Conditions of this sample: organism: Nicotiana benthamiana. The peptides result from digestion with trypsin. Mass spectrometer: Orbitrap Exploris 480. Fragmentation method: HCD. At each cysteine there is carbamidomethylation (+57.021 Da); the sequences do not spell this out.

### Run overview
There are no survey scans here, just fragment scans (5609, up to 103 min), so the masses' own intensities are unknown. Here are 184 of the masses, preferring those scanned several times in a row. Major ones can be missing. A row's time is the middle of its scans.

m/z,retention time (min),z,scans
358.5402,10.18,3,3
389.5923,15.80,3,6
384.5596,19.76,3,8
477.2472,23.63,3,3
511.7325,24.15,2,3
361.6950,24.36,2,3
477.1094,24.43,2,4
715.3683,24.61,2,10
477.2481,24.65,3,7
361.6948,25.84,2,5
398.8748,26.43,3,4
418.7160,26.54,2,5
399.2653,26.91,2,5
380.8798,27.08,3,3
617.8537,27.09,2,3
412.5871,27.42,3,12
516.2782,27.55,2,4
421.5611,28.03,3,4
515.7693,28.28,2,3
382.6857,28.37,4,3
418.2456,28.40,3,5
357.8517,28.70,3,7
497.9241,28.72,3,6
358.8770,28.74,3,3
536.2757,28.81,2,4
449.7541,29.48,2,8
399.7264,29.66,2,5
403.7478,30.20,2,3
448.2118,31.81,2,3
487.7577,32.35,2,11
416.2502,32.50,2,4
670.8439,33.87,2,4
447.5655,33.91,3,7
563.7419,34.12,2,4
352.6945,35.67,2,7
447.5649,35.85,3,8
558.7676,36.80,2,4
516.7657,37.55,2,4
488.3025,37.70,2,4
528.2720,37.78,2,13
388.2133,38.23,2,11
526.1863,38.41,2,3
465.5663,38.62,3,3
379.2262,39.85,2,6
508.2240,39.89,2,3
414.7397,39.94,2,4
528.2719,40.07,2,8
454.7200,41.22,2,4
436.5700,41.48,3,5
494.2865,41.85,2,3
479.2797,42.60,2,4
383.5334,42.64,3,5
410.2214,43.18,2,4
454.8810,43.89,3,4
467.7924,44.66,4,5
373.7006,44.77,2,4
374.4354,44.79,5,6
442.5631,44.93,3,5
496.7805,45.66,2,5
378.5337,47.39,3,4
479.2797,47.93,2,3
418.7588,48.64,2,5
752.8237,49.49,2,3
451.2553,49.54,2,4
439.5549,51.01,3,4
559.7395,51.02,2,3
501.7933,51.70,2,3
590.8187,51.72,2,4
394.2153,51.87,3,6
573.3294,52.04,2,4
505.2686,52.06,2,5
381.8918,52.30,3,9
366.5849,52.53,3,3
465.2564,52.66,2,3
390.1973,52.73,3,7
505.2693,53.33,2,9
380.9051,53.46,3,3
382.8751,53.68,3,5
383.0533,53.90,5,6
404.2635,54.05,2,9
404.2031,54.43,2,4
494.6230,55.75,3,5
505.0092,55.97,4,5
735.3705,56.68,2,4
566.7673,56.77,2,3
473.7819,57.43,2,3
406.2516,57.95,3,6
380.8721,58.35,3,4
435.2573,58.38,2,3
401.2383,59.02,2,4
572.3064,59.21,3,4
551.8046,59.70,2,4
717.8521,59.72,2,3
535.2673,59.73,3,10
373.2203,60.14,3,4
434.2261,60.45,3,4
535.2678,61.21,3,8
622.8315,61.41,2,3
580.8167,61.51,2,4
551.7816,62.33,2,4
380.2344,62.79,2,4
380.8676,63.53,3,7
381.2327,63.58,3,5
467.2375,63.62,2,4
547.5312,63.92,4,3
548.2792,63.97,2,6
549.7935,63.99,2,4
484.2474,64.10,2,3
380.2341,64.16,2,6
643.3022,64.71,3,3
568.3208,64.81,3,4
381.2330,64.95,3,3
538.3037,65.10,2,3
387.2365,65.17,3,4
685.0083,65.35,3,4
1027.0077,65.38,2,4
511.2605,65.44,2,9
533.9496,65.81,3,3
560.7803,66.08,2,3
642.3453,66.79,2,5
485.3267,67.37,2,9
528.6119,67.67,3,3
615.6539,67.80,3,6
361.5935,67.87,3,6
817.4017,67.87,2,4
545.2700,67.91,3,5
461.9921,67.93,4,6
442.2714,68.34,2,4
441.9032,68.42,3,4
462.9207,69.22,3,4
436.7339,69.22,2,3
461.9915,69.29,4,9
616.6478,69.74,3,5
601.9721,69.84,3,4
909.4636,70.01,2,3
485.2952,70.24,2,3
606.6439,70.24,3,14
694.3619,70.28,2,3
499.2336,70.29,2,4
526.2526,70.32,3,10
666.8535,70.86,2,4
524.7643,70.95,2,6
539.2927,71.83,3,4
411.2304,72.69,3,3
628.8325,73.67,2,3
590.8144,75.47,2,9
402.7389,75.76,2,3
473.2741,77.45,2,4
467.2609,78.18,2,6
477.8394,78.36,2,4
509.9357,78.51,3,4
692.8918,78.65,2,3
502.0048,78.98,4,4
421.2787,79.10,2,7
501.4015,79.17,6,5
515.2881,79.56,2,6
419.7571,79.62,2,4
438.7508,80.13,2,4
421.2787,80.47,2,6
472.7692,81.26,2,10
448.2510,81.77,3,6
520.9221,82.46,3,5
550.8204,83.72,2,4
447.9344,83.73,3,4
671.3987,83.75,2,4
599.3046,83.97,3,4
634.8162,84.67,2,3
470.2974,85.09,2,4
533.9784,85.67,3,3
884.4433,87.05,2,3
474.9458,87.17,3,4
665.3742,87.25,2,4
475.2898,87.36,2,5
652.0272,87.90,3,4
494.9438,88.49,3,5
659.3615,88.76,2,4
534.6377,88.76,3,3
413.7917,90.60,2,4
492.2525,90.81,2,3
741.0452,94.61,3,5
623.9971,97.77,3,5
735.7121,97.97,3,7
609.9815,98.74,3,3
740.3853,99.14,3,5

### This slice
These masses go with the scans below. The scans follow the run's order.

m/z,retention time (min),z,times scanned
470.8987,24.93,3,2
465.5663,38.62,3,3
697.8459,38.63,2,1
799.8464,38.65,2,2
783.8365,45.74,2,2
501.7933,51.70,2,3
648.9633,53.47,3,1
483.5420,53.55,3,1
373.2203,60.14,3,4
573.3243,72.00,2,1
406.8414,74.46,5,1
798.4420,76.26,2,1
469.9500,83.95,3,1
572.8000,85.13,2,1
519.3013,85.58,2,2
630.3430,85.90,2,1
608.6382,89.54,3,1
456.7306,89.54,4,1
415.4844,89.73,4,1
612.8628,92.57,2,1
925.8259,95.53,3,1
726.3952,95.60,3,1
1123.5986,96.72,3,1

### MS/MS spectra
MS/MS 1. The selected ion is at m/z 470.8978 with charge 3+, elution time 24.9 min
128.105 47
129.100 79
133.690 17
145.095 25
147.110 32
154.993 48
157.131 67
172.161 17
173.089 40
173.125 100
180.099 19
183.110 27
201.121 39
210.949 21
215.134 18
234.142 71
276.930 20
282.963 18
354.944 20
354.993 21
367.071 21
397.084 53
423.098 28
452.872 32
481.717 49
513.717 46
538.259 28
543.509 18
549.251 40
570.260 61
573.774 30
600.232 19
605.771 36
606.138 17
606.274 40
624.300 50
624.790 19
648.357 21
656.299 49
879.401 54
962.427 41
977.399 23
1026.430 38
Peaks accounted for: 147.110 y1, 234.142 y2, 549.251 y5, 879.401 y8, 1026.430 y9, 513.717 y9^2, 570.260 y10^2, 605.771 y11^2, 656.299 y12^2, 201.121 b2, 129.100 y1-H2O, 173.089 y3-H2O^2, 962.427 y9-CH4SO, 481.717 y9-CH4SO^2, 538.259 y10-CH4SO^2, 573.774 y11-CH4SO^2, 624.300 y12-CH4SO^2, 183.110 b2-H2O, 173.125 a2, 606.274 y11^2 M+1
Top candidate: VTAIM[+15.9949]SDKGEESK, probability 0.99

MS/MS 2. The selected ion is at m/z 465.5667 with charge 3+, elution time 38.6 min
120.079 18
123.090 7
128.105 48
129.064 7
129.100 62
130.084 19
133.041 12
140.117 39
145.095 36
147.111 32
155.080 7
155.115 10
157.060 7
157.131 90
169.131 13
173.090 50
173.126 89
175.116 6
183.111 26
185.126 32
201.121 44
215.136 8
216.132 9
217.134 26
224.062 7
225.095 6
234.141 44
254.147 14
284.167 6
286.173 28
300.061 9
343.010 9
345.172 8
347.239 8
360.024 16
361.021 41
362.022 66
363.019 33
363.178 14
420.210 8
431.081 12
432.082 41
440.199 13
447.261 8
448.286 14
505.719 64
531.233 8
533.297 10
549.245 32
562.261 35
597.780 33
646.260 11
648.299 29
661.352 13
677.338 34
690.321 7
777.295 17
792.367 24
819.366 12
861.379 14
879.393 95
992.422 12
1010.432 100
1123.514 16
Compared with scan 1, the neutral mass is about 15.99 Da lighter. Shared peaks include scan 1's b2, y1, y2, y5 and y8. Moved by the same mass, divided by the ion's charge: scan 1's y9 to 1010.432, y9^2 to 505.719, y10^2 to 562.261, y11^2 to 597.780, y12^2 to 648.299.
Peaks accounted for: 147.111 y1, 234.141 y2, 549.245 y5, 677.338 y6, 792.367 y7, 879.393 y8, 440.199 y8^2, 1010.432 y9, 505.719 y9^2, 1123.514 y10, 562.261 y10^2, 597.780 y11^2, 648.299 y12^2, 201.121 b2, 129.100 y1-H2O, 130.084 y1-NH3, 216.132 y2-H2O, 345.172 y3-H2O, 173.090 y3-H2O^2, 531.233 y5-H2O, 861.379 y8-H2O, 992.422 y9-H2O, 183.111 b2-H2O, 254.147 b3-H2O, 173.126 a2, 157.131 internal AI-CO, 185.126 internal AI, 286.173 internal TAI
Top candidate: VTAIMSDKGEESK, probability 0.99

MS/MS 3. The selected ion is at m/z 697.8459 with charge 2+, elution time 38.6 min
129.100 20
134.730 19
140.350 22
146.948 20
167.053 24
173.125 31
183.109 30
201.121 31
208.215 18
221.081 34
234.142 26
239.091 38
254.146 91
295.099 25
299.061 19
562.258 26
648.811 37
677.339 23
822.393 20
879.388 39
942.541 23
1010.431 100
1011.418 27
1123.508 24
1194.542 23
The same neutral mass as scan 2, in a different charge state and at about the same time. The peaks in common include scan 2's b2, y2, y6, y8, y9, y10 and y10^2.
Peaks accounted for: 234.142 y2, 677.339 y6, 879.388 y8, 1010.431 y9, 1123.508 y10, 562.258 y10^2, 1194.542 y11, 201.121 b2, 129.100 y1-H2O, 183.109 b2-H2O, 254.146 b3-H2O, 173.125 a2
Top candidate: VTAIMSDKGEESK, probability 0.99

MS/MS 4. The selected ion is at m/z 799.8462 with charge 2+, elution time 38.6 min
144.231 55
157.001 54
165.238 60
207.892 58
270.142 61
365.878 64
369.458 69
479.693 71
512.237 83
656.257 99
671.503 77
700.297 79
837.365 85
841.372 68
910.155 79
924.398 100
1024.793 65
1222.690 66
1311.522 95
Peaks accounted for: 512.237 y4, 700.297 y6, 837.365 y7, 924.398 y8, 1311.522 y12, 656.257 y12^2, 270.142 b3-H2O
Top candidate: SSLSGQDSHGMYSSR, probability 0.90

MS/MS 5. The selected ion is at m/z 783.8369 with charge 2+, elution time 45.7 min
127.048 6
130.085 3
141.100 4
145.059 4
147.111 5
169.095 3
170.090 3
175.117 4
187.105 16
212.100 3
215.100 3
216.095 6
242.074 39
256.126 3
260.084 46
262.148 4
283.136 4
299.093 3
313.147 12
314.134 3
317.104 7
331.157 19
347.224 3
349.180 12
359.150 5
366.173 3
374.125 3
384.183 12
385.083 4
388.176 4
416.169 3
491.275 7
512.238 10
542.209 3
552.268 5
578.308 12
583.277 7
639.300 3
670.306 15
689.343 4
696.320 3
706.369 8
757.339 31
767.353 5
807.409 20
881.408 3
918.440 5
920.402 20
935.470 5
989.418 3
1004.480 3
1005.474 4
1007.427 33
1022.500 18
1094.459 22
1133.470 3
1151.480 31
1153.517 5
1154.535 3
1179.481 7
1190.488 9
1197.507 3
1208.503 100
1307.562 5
Peaks accounted for: 175.117 y1, 262.148 y2, 349.180 y3, 512.238 y4, 583.277 y5, 670.306 y6, 757.339 y7, 920.402 y8, 1007.427 y9, 1094.459 y10, 1151.480 y11, 1208.503 y12, 1307.562 y13, 145.059 b2, 260.084 b3, 359.150 b4, 416.169 b5, 989.418 y9-H2O, 1133.470 y11-H2O, 1190.488 y12-H2O, 127.048 b2-H2O, 242.074 b3-H2O, 542.209 b7-H2O, 331.157 a4, 388.176 a5, 187.105 internal DV-CO, 215.100 internal DV
Top candidate: GSDVGGSSYSSAYSSR, probability 0.99

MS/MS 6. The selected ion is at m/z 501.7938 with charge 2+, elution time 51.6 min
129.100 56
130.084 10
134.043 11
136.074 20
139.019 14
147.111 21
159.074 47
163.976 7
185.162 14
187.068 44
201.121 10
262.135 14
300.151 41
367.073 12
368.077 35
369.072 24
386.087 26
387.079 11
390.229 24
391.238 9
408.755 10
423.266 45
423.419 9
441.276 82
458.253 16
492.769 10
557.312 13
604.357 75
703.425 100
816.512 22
Peaks accounted for: 147.111 y1, 262.135 y2, 390.229 y3, 604.357 y5, 703.425 y6, 816.512 y7, 408.755 y7^2, 187.068 b2, 300.151 b3, 129.100 y1-H2O, 130.084 y1-NH3, 159.074 a2, 201.121 internal VT, 458.253 internal TLKD
Top candidate: DAIVTLKDK, probability 0.95

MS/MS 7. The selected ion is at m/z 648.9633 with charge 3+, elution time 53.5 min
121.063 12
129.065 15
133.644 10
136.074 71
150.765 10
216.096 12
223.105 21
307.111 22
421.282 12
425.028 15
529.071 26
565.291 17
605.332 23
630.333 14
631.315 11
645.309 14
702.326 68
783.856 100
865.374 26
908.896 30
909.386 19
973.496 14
Peaks accounted for: 565.291 y10^2, 645.309 y11^2, 702.326 y12^2, 783.856 y13^2, 908.896 y15^2, 129.065 b2, 216.096 b3, 136.074 immonium Y
Top candidate: GASYYNCRPGAQANPYR, probability 0.90

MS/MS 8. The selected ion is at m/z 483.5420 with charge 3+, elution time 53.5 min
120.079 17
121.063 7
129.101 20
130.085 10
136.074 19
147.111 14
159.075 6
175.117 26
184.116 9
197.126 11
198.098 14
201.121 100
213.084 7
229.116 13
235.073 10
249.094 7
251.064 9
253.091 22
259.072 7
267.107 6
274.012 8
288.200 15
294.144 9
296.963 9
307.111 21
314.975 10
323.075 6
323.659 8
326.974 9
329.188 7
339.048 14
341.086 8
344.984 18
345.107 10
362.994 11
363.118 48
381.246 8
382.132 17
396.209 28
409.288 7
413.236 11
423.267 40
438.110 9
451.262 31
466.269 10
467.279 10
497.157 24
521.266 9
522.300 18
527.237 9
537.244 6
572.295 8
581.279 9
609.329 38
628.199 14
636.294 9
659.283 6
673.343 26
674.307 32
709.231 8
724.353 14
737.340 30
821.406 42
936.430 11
Peaks accounted for: 175.117 y1, 288.200 y2, 451.262 y3, 522.300 y4, 609.329 y5, 724.353 y6, 821.406 y7, 936.430 y8, 537.244 y9^2, 659.283 y11^2, 628.199 b5, 382.132 internal DEH, 497.157 internal DEHD, 136.074 immonium Y
Top candidate: MDEHDPDSAYLR, probability 0.99

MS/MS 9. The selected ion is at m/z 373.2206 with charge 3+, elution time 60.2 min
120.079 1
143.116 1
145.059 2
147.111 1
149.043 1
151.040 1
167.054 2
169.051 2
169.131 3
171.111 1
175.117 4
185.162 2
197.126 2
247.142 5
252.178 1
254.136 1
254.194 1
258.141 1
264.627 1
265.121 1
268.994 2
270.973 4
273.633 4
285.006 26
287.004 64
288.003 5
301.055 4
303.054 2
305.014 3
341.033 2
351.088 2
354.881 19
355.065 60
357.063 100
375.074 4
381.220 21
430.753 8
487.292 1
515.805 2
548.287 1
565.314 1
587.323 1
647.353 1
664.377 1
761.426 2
Peaks accounted for: 175.117 y1, 565.314 y4, 664.377 y5, 761.426 y6, 381.220 y6^2, 430.753 y7^2, 487.292 y8^2, 515.805 y9^2, 145.059 b2, 258.141 b3, 548.287 y4-NH3, 647.353 y5-NH3
Top candidate: SGIVPVAYRR, probability 0.90

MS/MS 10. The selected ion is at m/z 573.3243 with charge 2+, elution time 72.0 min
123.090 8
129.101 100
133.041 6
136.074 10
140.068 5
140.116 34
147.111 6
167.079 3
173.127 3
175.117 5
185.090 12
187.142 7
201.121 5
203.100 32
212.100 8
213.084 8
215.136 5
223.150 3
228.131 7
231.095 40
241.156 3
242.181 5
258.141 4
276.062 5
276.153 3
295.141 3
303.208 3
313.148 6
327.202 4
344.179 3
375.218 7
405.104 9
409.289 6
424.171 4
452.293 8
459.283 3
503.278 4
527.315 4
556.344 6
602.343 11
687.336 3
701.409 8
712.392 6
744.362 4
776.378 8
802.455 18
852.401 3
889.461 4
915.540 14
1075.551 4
Peaks accounted for: 147.111 y1, 276.153 y2, 375.218 y3, 503.278 y4, 602.343 y5, 701.409 y6, 802.455 y7, 915.540 y8, 231.095 b2, 344.179 b3, 129.101 y1-H2O, 258.141 y2-H2O, 213.084 b2-H2O, 203.100 a2
Top candidate: TELTVVQVEK, probability 0.99

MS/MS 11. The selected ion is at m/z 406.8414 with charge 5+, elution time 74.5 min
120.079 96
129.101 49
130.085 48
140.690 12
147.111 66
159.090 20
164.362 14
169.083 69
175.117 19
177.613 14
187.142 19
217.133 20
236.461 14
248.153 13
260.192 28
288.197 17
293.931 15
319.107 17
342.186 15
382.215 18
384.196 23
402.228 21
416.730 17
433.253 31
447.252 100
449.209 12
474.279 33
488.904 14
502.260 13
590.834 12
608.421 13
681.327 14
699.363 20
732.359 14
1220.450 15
Peaks accounted for: no assignments
Top candidate: unidentified

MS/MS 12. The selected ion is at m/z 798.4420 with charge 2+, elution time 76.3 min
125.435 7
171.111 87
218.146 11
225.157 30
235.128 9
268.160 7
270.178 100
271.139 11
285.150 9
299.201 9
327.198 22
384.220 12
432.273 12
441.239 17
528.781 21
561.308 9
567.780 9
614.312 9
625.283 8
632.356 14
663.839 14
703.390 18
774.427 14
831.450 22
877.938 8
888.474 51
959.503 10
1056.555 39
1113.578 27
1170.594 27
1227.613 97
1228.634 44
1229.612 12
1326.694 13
Peaks accounted for: 218.146 y2, 432.273 y4, 632.356 y6, 703.390 y7, 774.427 y8, 831.450 y9, 888.474 y10, 959.503 y11, 1056.555 y12, 528.781 y12^2, 1113.578 y13, 1170.594 y14, 1227.613 y15, 614.312 y15^2, 1326.694 y16, 663.839 y16^2, 171.111 b2, 270.178 b3, 271.139 internal VGGG, 327.198 internal AVVG
Top candidate: VAVVGGGPAGGAAAETLAK, probability 0.99

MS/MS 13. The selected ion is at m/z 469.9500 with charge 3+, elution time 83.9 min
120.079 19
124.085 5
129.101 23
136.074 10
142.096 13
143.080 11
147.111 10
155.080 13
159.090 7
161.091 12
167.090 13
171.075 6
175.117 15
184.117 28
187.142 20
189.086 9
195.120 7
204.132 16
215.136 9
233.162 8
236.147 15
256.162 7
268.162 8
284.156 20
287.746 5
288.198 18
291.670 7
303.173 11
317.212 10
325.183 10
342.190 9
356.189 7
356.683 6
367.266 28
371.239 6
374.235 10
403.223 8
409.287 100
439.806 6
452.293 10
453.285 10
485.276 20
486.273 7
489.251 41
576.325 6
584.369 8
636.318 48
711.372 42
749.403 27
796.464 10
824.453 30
Peaks accounted for: 147.111 y1, 204.132 y2, 317.212 y3, 374.235 y4, 236.147 y5^2, 584.369 y6, 215.136 b2, 371.239 b3, 485.276 b4, 291.670 b5^2, 711.372 b6, 356.189 b6^2, 824.453 b7, 129.101 y1-H2O, 187.142 a2, 268.162 internal IPG, 325.183 internal PGLG
Top candidate: TLRNPELIPGLGK, probability 0.99

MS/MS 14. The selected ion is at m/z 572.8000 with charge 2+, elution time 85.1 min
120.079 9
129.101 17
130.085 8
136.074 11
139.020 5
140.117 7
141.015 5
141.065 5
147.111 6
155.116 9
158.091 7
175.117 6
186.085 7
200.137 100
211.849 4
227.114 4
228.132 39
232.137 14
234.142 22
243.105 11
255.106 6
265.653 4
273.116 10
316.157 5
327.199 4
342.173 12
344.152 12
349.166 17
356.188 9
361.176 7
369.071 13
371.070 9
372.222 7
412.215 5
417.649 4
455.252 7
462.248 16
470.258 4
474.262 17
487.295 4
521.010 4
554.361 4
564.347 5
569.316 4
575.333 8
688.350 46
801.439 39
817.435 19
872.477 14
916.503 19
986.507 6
Peaks accounted for: 175.117 y1, 232.137 y2, 361.176 y3, 474.262 y4, 688.350 y6, 801.439 y7, 872.477 y8, 986.507 y9, 273.116 b3, 344.152 b4, 158.091 y1-NH3, 141.065 b2-H2O, 255.106 b3-H2O, 316.157 a4
Top candidate: GTNALDVLEGR, probability 0.99

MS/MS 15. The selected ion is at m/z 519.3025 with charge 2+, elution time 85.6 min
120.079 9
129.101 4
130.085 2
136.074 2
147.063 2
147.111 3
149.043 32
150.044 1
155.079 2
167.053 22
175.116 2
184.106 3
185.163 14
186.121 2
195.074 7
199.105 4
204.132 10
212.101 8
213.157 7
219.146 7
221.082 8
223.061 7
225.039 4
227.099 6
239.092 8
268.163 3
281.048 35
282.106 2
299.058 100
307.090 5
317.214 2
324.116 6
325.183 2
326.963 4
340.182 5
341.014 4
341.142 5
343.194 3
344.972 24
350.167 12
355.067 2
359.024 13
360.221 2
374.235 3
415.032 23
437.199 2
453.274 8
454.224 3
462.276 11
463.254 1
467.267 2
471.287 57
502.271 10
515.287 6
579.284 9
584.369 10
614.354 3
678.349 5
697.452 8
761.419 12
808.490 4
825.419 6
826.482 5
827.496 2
Against scan 13, this peptide measures about 370.24 Da lighter. The peaks in common include scan 13's y1, y2, y3, y4 and y6. Shifted by that mass: scan 13's b6 to 341.142 (b3 here), b7 to 454.224 (b4 here).
Peaks accounted for: 147.111 y1, 204.132 y2, 317.214 y3, 374.235 y4, 471.287 y5, 584.369 y6, 697.452 y7, 462.276 y9^2, 212.101 b2, 341.142 b3, 454.224 b4, 129.101 y1-H2O, 130.085 y1-NH3, 186.121 y2-H2O, 808.490 y8-H2O, 453.274 y9-H2O^2, 195.074 b2-NH3, 324.116 b3-NH3, 437.199 b4-NH3, 184.106 a2, 268.163 internal IPG, 325.183 internal PGLG, 340.182 internal PEL
Top candidate: NPELIPGLGK, probability 0.99

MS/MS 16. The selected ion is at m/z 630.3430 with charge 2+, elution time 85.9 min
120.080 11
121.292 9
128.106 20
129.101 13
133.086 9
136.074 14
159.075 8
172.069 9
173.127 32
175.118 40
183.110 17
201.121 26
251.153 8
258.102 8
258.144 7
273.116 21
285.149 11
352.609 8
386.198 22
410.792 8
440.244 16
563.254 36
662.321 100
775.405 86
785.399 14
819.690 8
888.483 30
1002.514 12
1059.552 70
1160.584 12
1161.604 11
Peaks accounted for: 175.118 y1, 563.254 y4, 662.321 y5, 775.405 y6, 888.483 y7, 1059.552 y9, 1160.584 y10, 201.121 b2, 258.144 b3, 273.116 y2-NH3, 386.198 y3-NH3, 183.110 b2-H2O, 173.127 a2, 159.075 internal TG, 172.069 internal GN
Top candidate: VTGNLIVCIDR, probability 0.99

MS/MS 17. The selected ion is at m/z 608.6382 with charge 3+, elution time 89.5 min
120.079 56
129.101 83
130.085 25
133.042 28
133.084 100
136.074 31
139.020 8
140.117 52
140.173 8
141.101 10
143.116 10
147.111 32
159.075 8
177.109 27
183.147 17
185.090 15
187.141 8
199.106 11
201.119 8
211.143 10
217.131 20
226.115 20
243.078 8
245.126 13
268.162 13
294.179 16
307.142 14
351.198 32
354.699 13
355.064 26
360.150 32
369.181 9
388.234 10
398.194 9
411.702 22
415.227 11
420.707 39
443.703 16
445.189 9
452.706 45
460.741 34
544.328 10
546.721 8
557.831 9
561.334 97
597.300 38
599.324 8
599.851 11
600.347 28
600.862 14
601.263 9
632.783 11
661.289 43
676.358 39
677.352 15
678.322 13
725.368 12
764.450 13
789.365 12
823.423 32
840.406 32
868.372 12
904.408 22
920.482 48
Peaks accounted for: 147.111 y1, 294.179 y2, 351.198 y3, 561.334 y5, 676.358 y6, 823.423 y7, 920.482 y8, 460.741 y8^2, 661.289 b5, 904.408 b7, 452.706 b7^2, 129.101 y1-H2O, 130.085 y1-NH3, 369.181 b3-CH4SO, 840.406 b7-CH4SO, 443.703 b7-H2O^2, 268.162 internal PLG, 360.150 internal DPF, 415.227 internal PLGF, 120.079 immonium F
Top candidate: M[+15.9949]RELDKDPFDPLGFK, probability 0.99

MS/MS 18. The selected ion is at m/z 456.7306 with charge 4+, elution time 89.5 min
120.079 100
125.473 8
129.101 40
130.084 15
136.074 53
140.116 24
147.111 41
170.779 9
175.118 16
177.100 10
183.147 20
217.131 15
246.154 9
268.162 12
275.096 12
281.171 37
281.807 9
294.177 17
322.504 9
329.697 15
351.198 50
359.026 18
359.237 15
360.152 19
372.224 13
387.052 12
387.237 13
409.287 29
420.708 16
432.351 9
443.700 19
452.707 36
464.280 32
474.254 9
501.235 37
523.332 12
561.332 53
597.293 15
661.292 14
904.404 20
Same neutral mass as scan 17, in a different charge state and at about the same time. The peaks in common include scan 17's b5, b7, b7^2, y1, y2, y3 and y5.
Peaks accounted for: 147.111 y1, 294.177 y2, 351.198 y3, 464.280 y4, 561.332 y5, 281.171 y5^2, 661.292 b5, 904.404 b7, 452.707 b7^2, 501.235 b8^2, 129.101 y1-H2O, 130.084 y1-NH3, 597.293 b5-CH4SO, 443.700 b7-H2O^2, 268.162 internal PLG, 360.152 internal DPF, 120.079 immonium F
Top candidate: M[+15.9949]RELDKDPFDPLGFK, probability 0.99

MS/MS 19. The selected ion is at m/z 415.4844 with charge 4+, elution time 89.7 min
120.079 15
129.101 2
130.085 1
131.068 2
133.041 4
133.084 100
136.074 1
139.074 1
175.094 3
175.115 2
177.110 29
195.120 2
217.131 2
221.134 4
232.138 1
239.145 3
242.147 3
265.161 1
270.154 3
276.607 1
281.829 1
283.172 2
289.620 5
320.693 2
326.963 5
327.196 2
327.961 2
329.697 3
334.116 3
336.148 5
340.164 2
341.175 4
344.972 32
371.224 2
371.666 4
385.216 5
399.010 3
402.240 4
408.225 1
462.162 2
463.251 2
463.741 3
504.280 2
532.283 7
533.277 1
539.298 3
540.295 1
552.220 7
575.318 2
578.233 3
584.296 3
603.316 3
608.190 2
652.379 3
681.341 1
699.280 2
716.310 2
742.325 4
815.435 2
Peaks accounted for: 175.115 y1, 232.138 y2, 402.240 y4, 539.298 y5, 270.154 y5^2, 652.379 y6, 815.435 y7, 408.225 y7^2, 385.216 b3, 532.283 b4, 603.316 b5, 463.741 y8-NH3^2, 239.145 b2-NH3, 120.079 b2-NH3^2, 136.074 immonium Y
Top candidate: RVEFALQYIHGIGR, probability 0.99

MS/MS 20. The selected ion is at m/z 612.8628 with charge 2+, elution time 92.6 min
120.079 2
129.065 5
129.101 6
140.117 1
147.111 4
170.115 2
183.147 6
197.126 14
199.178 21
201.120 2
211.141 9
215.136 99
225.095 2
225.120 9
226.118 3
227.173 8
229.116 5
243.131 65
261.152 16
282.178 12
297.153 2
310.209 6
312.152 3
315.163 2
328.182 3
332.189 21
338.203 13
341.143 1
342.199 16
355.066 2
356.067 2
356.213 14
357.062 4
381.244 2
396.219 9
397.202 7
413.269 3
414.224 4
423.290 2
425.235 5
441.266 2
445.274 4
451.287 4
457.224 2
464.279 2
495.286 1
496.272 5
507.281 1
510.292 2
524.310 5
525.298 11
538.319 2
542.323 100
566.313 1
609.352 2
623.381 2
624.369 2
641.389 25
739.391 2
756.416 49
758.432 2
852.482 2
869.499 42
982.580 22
Peaks accounted for: 147.111 y1, 261.152 y2, 332.189 y3, 445.274 y4, 542.323 y5, 641.389 y6, 756.416 y7, 869.499 y8, 982.580 y9, 243.131 b2, 356.213 b3, 129.101 y1-H2O, 315.163 y3-NH3, 525.298 y5-NH3, 624.369 y6-NH3, 739.391 y7-NH3, 225.120 b2-H2O, 338.203 b3-H2O, 451.287 b4-H2O, 566.313 b5-H2O, 215.136 a2, 183.147 internal PL-CO, 197.126 internal VP, 199.178 internal II-CO, 201.120 internal ID-CO, 211.141 internal PL, 227.173 internal II, 229.116 internal ID, 282.178 internal PLA, 310.209 internal VPL, 312.152 internal DVP, 328.182 internal IDV, 342.199 internal IID, 381.244 internal VPLA, 396.219 internal PLAN, 425.235 internal IDVP, 441.266 internal IIDV
Top candidate: EIIIDVPLANK, probability 0.99

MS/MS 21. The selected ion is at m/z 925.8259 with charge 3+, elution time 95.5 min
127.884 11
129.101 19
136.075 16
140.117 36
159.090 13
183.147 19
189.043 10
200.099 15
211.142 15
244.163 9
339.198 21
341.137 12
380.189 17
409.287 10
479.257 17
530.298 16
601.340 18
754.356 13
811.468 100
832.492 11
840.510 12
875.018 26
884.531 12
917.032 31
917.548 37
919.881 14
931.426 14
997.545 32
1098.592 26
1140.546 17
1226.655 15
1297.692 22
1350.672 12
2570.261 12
Peaks accounted for: 530.298 y4, 601.340 y5, 811.468 y7, 997.545 y8, 1098.592 y9, 1226.655 y10, 1297.692 y11, 380.189 b3, 479.257 b4, 1140.546 b11, 1350.672 b13, 183.147 internal PI-CO, 200.099 internal QA, 211.142 internal PI, 339.198 internal PIQ, 159.090 immonium W
Top candidate: EIHVAGFTSPTPIQAQTWPIALQNR, probability 0.90

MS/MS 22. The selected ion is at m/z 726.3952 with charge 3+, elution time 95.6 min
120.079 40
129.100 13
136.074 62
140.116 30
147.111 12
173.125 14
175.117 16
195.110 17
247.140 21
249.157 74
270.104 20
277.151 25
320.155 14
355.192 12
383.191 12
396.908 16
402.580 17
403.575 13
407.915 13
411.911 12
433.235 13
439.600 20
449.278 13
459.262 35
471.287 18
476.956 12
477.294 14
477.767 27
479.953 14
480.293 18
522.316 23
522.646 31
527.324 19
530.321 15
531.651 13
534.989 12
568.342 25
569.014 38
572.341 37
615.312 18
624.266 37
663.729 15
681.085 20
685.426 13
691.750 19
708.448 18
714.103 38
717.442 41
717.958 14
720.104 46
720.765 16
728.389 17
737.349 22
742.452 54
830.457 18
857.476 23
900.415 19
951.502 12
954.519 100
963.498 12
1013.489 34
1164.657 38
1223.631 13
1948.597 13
Peaks accounted for: 175.117 y1, 459.262 y4, 572.341 y5, 685.426 y6, 742.452 y7, 857.476 y8, 954.519 y9, 477.767 y9^2, 1164.657 y11, 277.151 b2, 900.415 b8, 1013.489 b9, 1223.631 b11, 249.157 a2, 270.104 internal PDG, 383.191 internal LPDG, 136.074 immonium Y
Top candidate: YILDSGHNLPLPDGLIINGR, probability 0.99

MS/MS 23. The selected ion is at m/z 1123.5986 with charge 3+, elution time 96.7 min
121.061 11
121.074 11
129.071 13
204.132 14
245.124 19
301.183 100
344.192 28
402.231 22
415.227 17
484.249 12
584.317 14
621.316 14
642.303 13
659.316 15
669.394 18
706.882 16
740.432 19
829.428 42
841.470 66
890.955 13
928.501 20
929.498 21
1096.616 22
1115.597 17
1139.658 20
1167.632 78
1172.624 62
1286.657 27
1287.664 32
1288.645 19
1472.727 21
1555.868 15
Peaks accounted for: 204.132 y2, 301.183 y3, 402.231 y4, 659.316 y6, 829.428 y8, 415.227 y8^2, 928.501 y9, 1172.624 y11, 1286.657 y12, 669.394 b7, 740.432 b8, 841.470 b9, 1096.616 b12, 1167.632 b13, 584.317 b13^2, 642.303 y6-NH3, 890.955 b19-NH3^2, 245.124 internal PF, 344.192 internal PFV, 929.498 y9 M+1, 1287.664 y12 M+1
Top candidate: LRGGSVVATPASAPFVASEVSVNPFVGLQETPGK, probability 0.90

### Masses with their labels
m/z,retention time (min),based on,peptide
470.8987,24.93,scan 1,VTAIM[+15.9949]SDKGEESK
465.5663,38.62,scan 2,VTAIMSDKGEESK
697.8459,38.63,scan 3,VTAIMSDKGEESK
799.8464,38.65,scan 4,SSLSGQDSHGMYSSR
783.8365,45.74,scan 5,GSDVGGSSYSSAYSSR
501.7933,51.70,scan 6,DAIVTLKDK
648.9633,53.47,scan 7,GASYYNCRPGAQANPYR
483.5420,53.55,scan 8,MDEHDPDSAYLR
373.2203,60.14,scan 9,SGIVPVAYRR
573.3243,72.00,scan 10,TELTVVQVEK
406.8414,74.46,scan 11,no label
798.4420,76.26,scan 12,VAVVGGGPAGGAAAETLAK
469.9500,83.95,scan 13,TLRNPELIPGLGK
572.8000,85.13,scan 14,GTNALDVLEGR
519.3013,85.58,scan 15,NPELIPGLGK
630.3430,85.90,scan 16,VTGNLIVCIDR
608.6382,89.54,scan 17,M[+15.9949]RELDKDPFDPLGFK
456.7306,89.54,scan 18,M[+15.9949]RELDKDPFDPLGFK
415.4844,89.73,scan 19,RVEFALQYIHGIGR
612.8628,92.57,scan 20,EIIIDVPLANK
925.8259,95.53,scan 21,EIHVAGFTSPTPIQAQTWPIALQNR
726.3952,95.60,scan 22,YILDSGHNLPLPDGLIINGR
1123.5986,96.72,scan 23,LRGGSVVATPASAPFVASEVSVNPFVGLQETPGK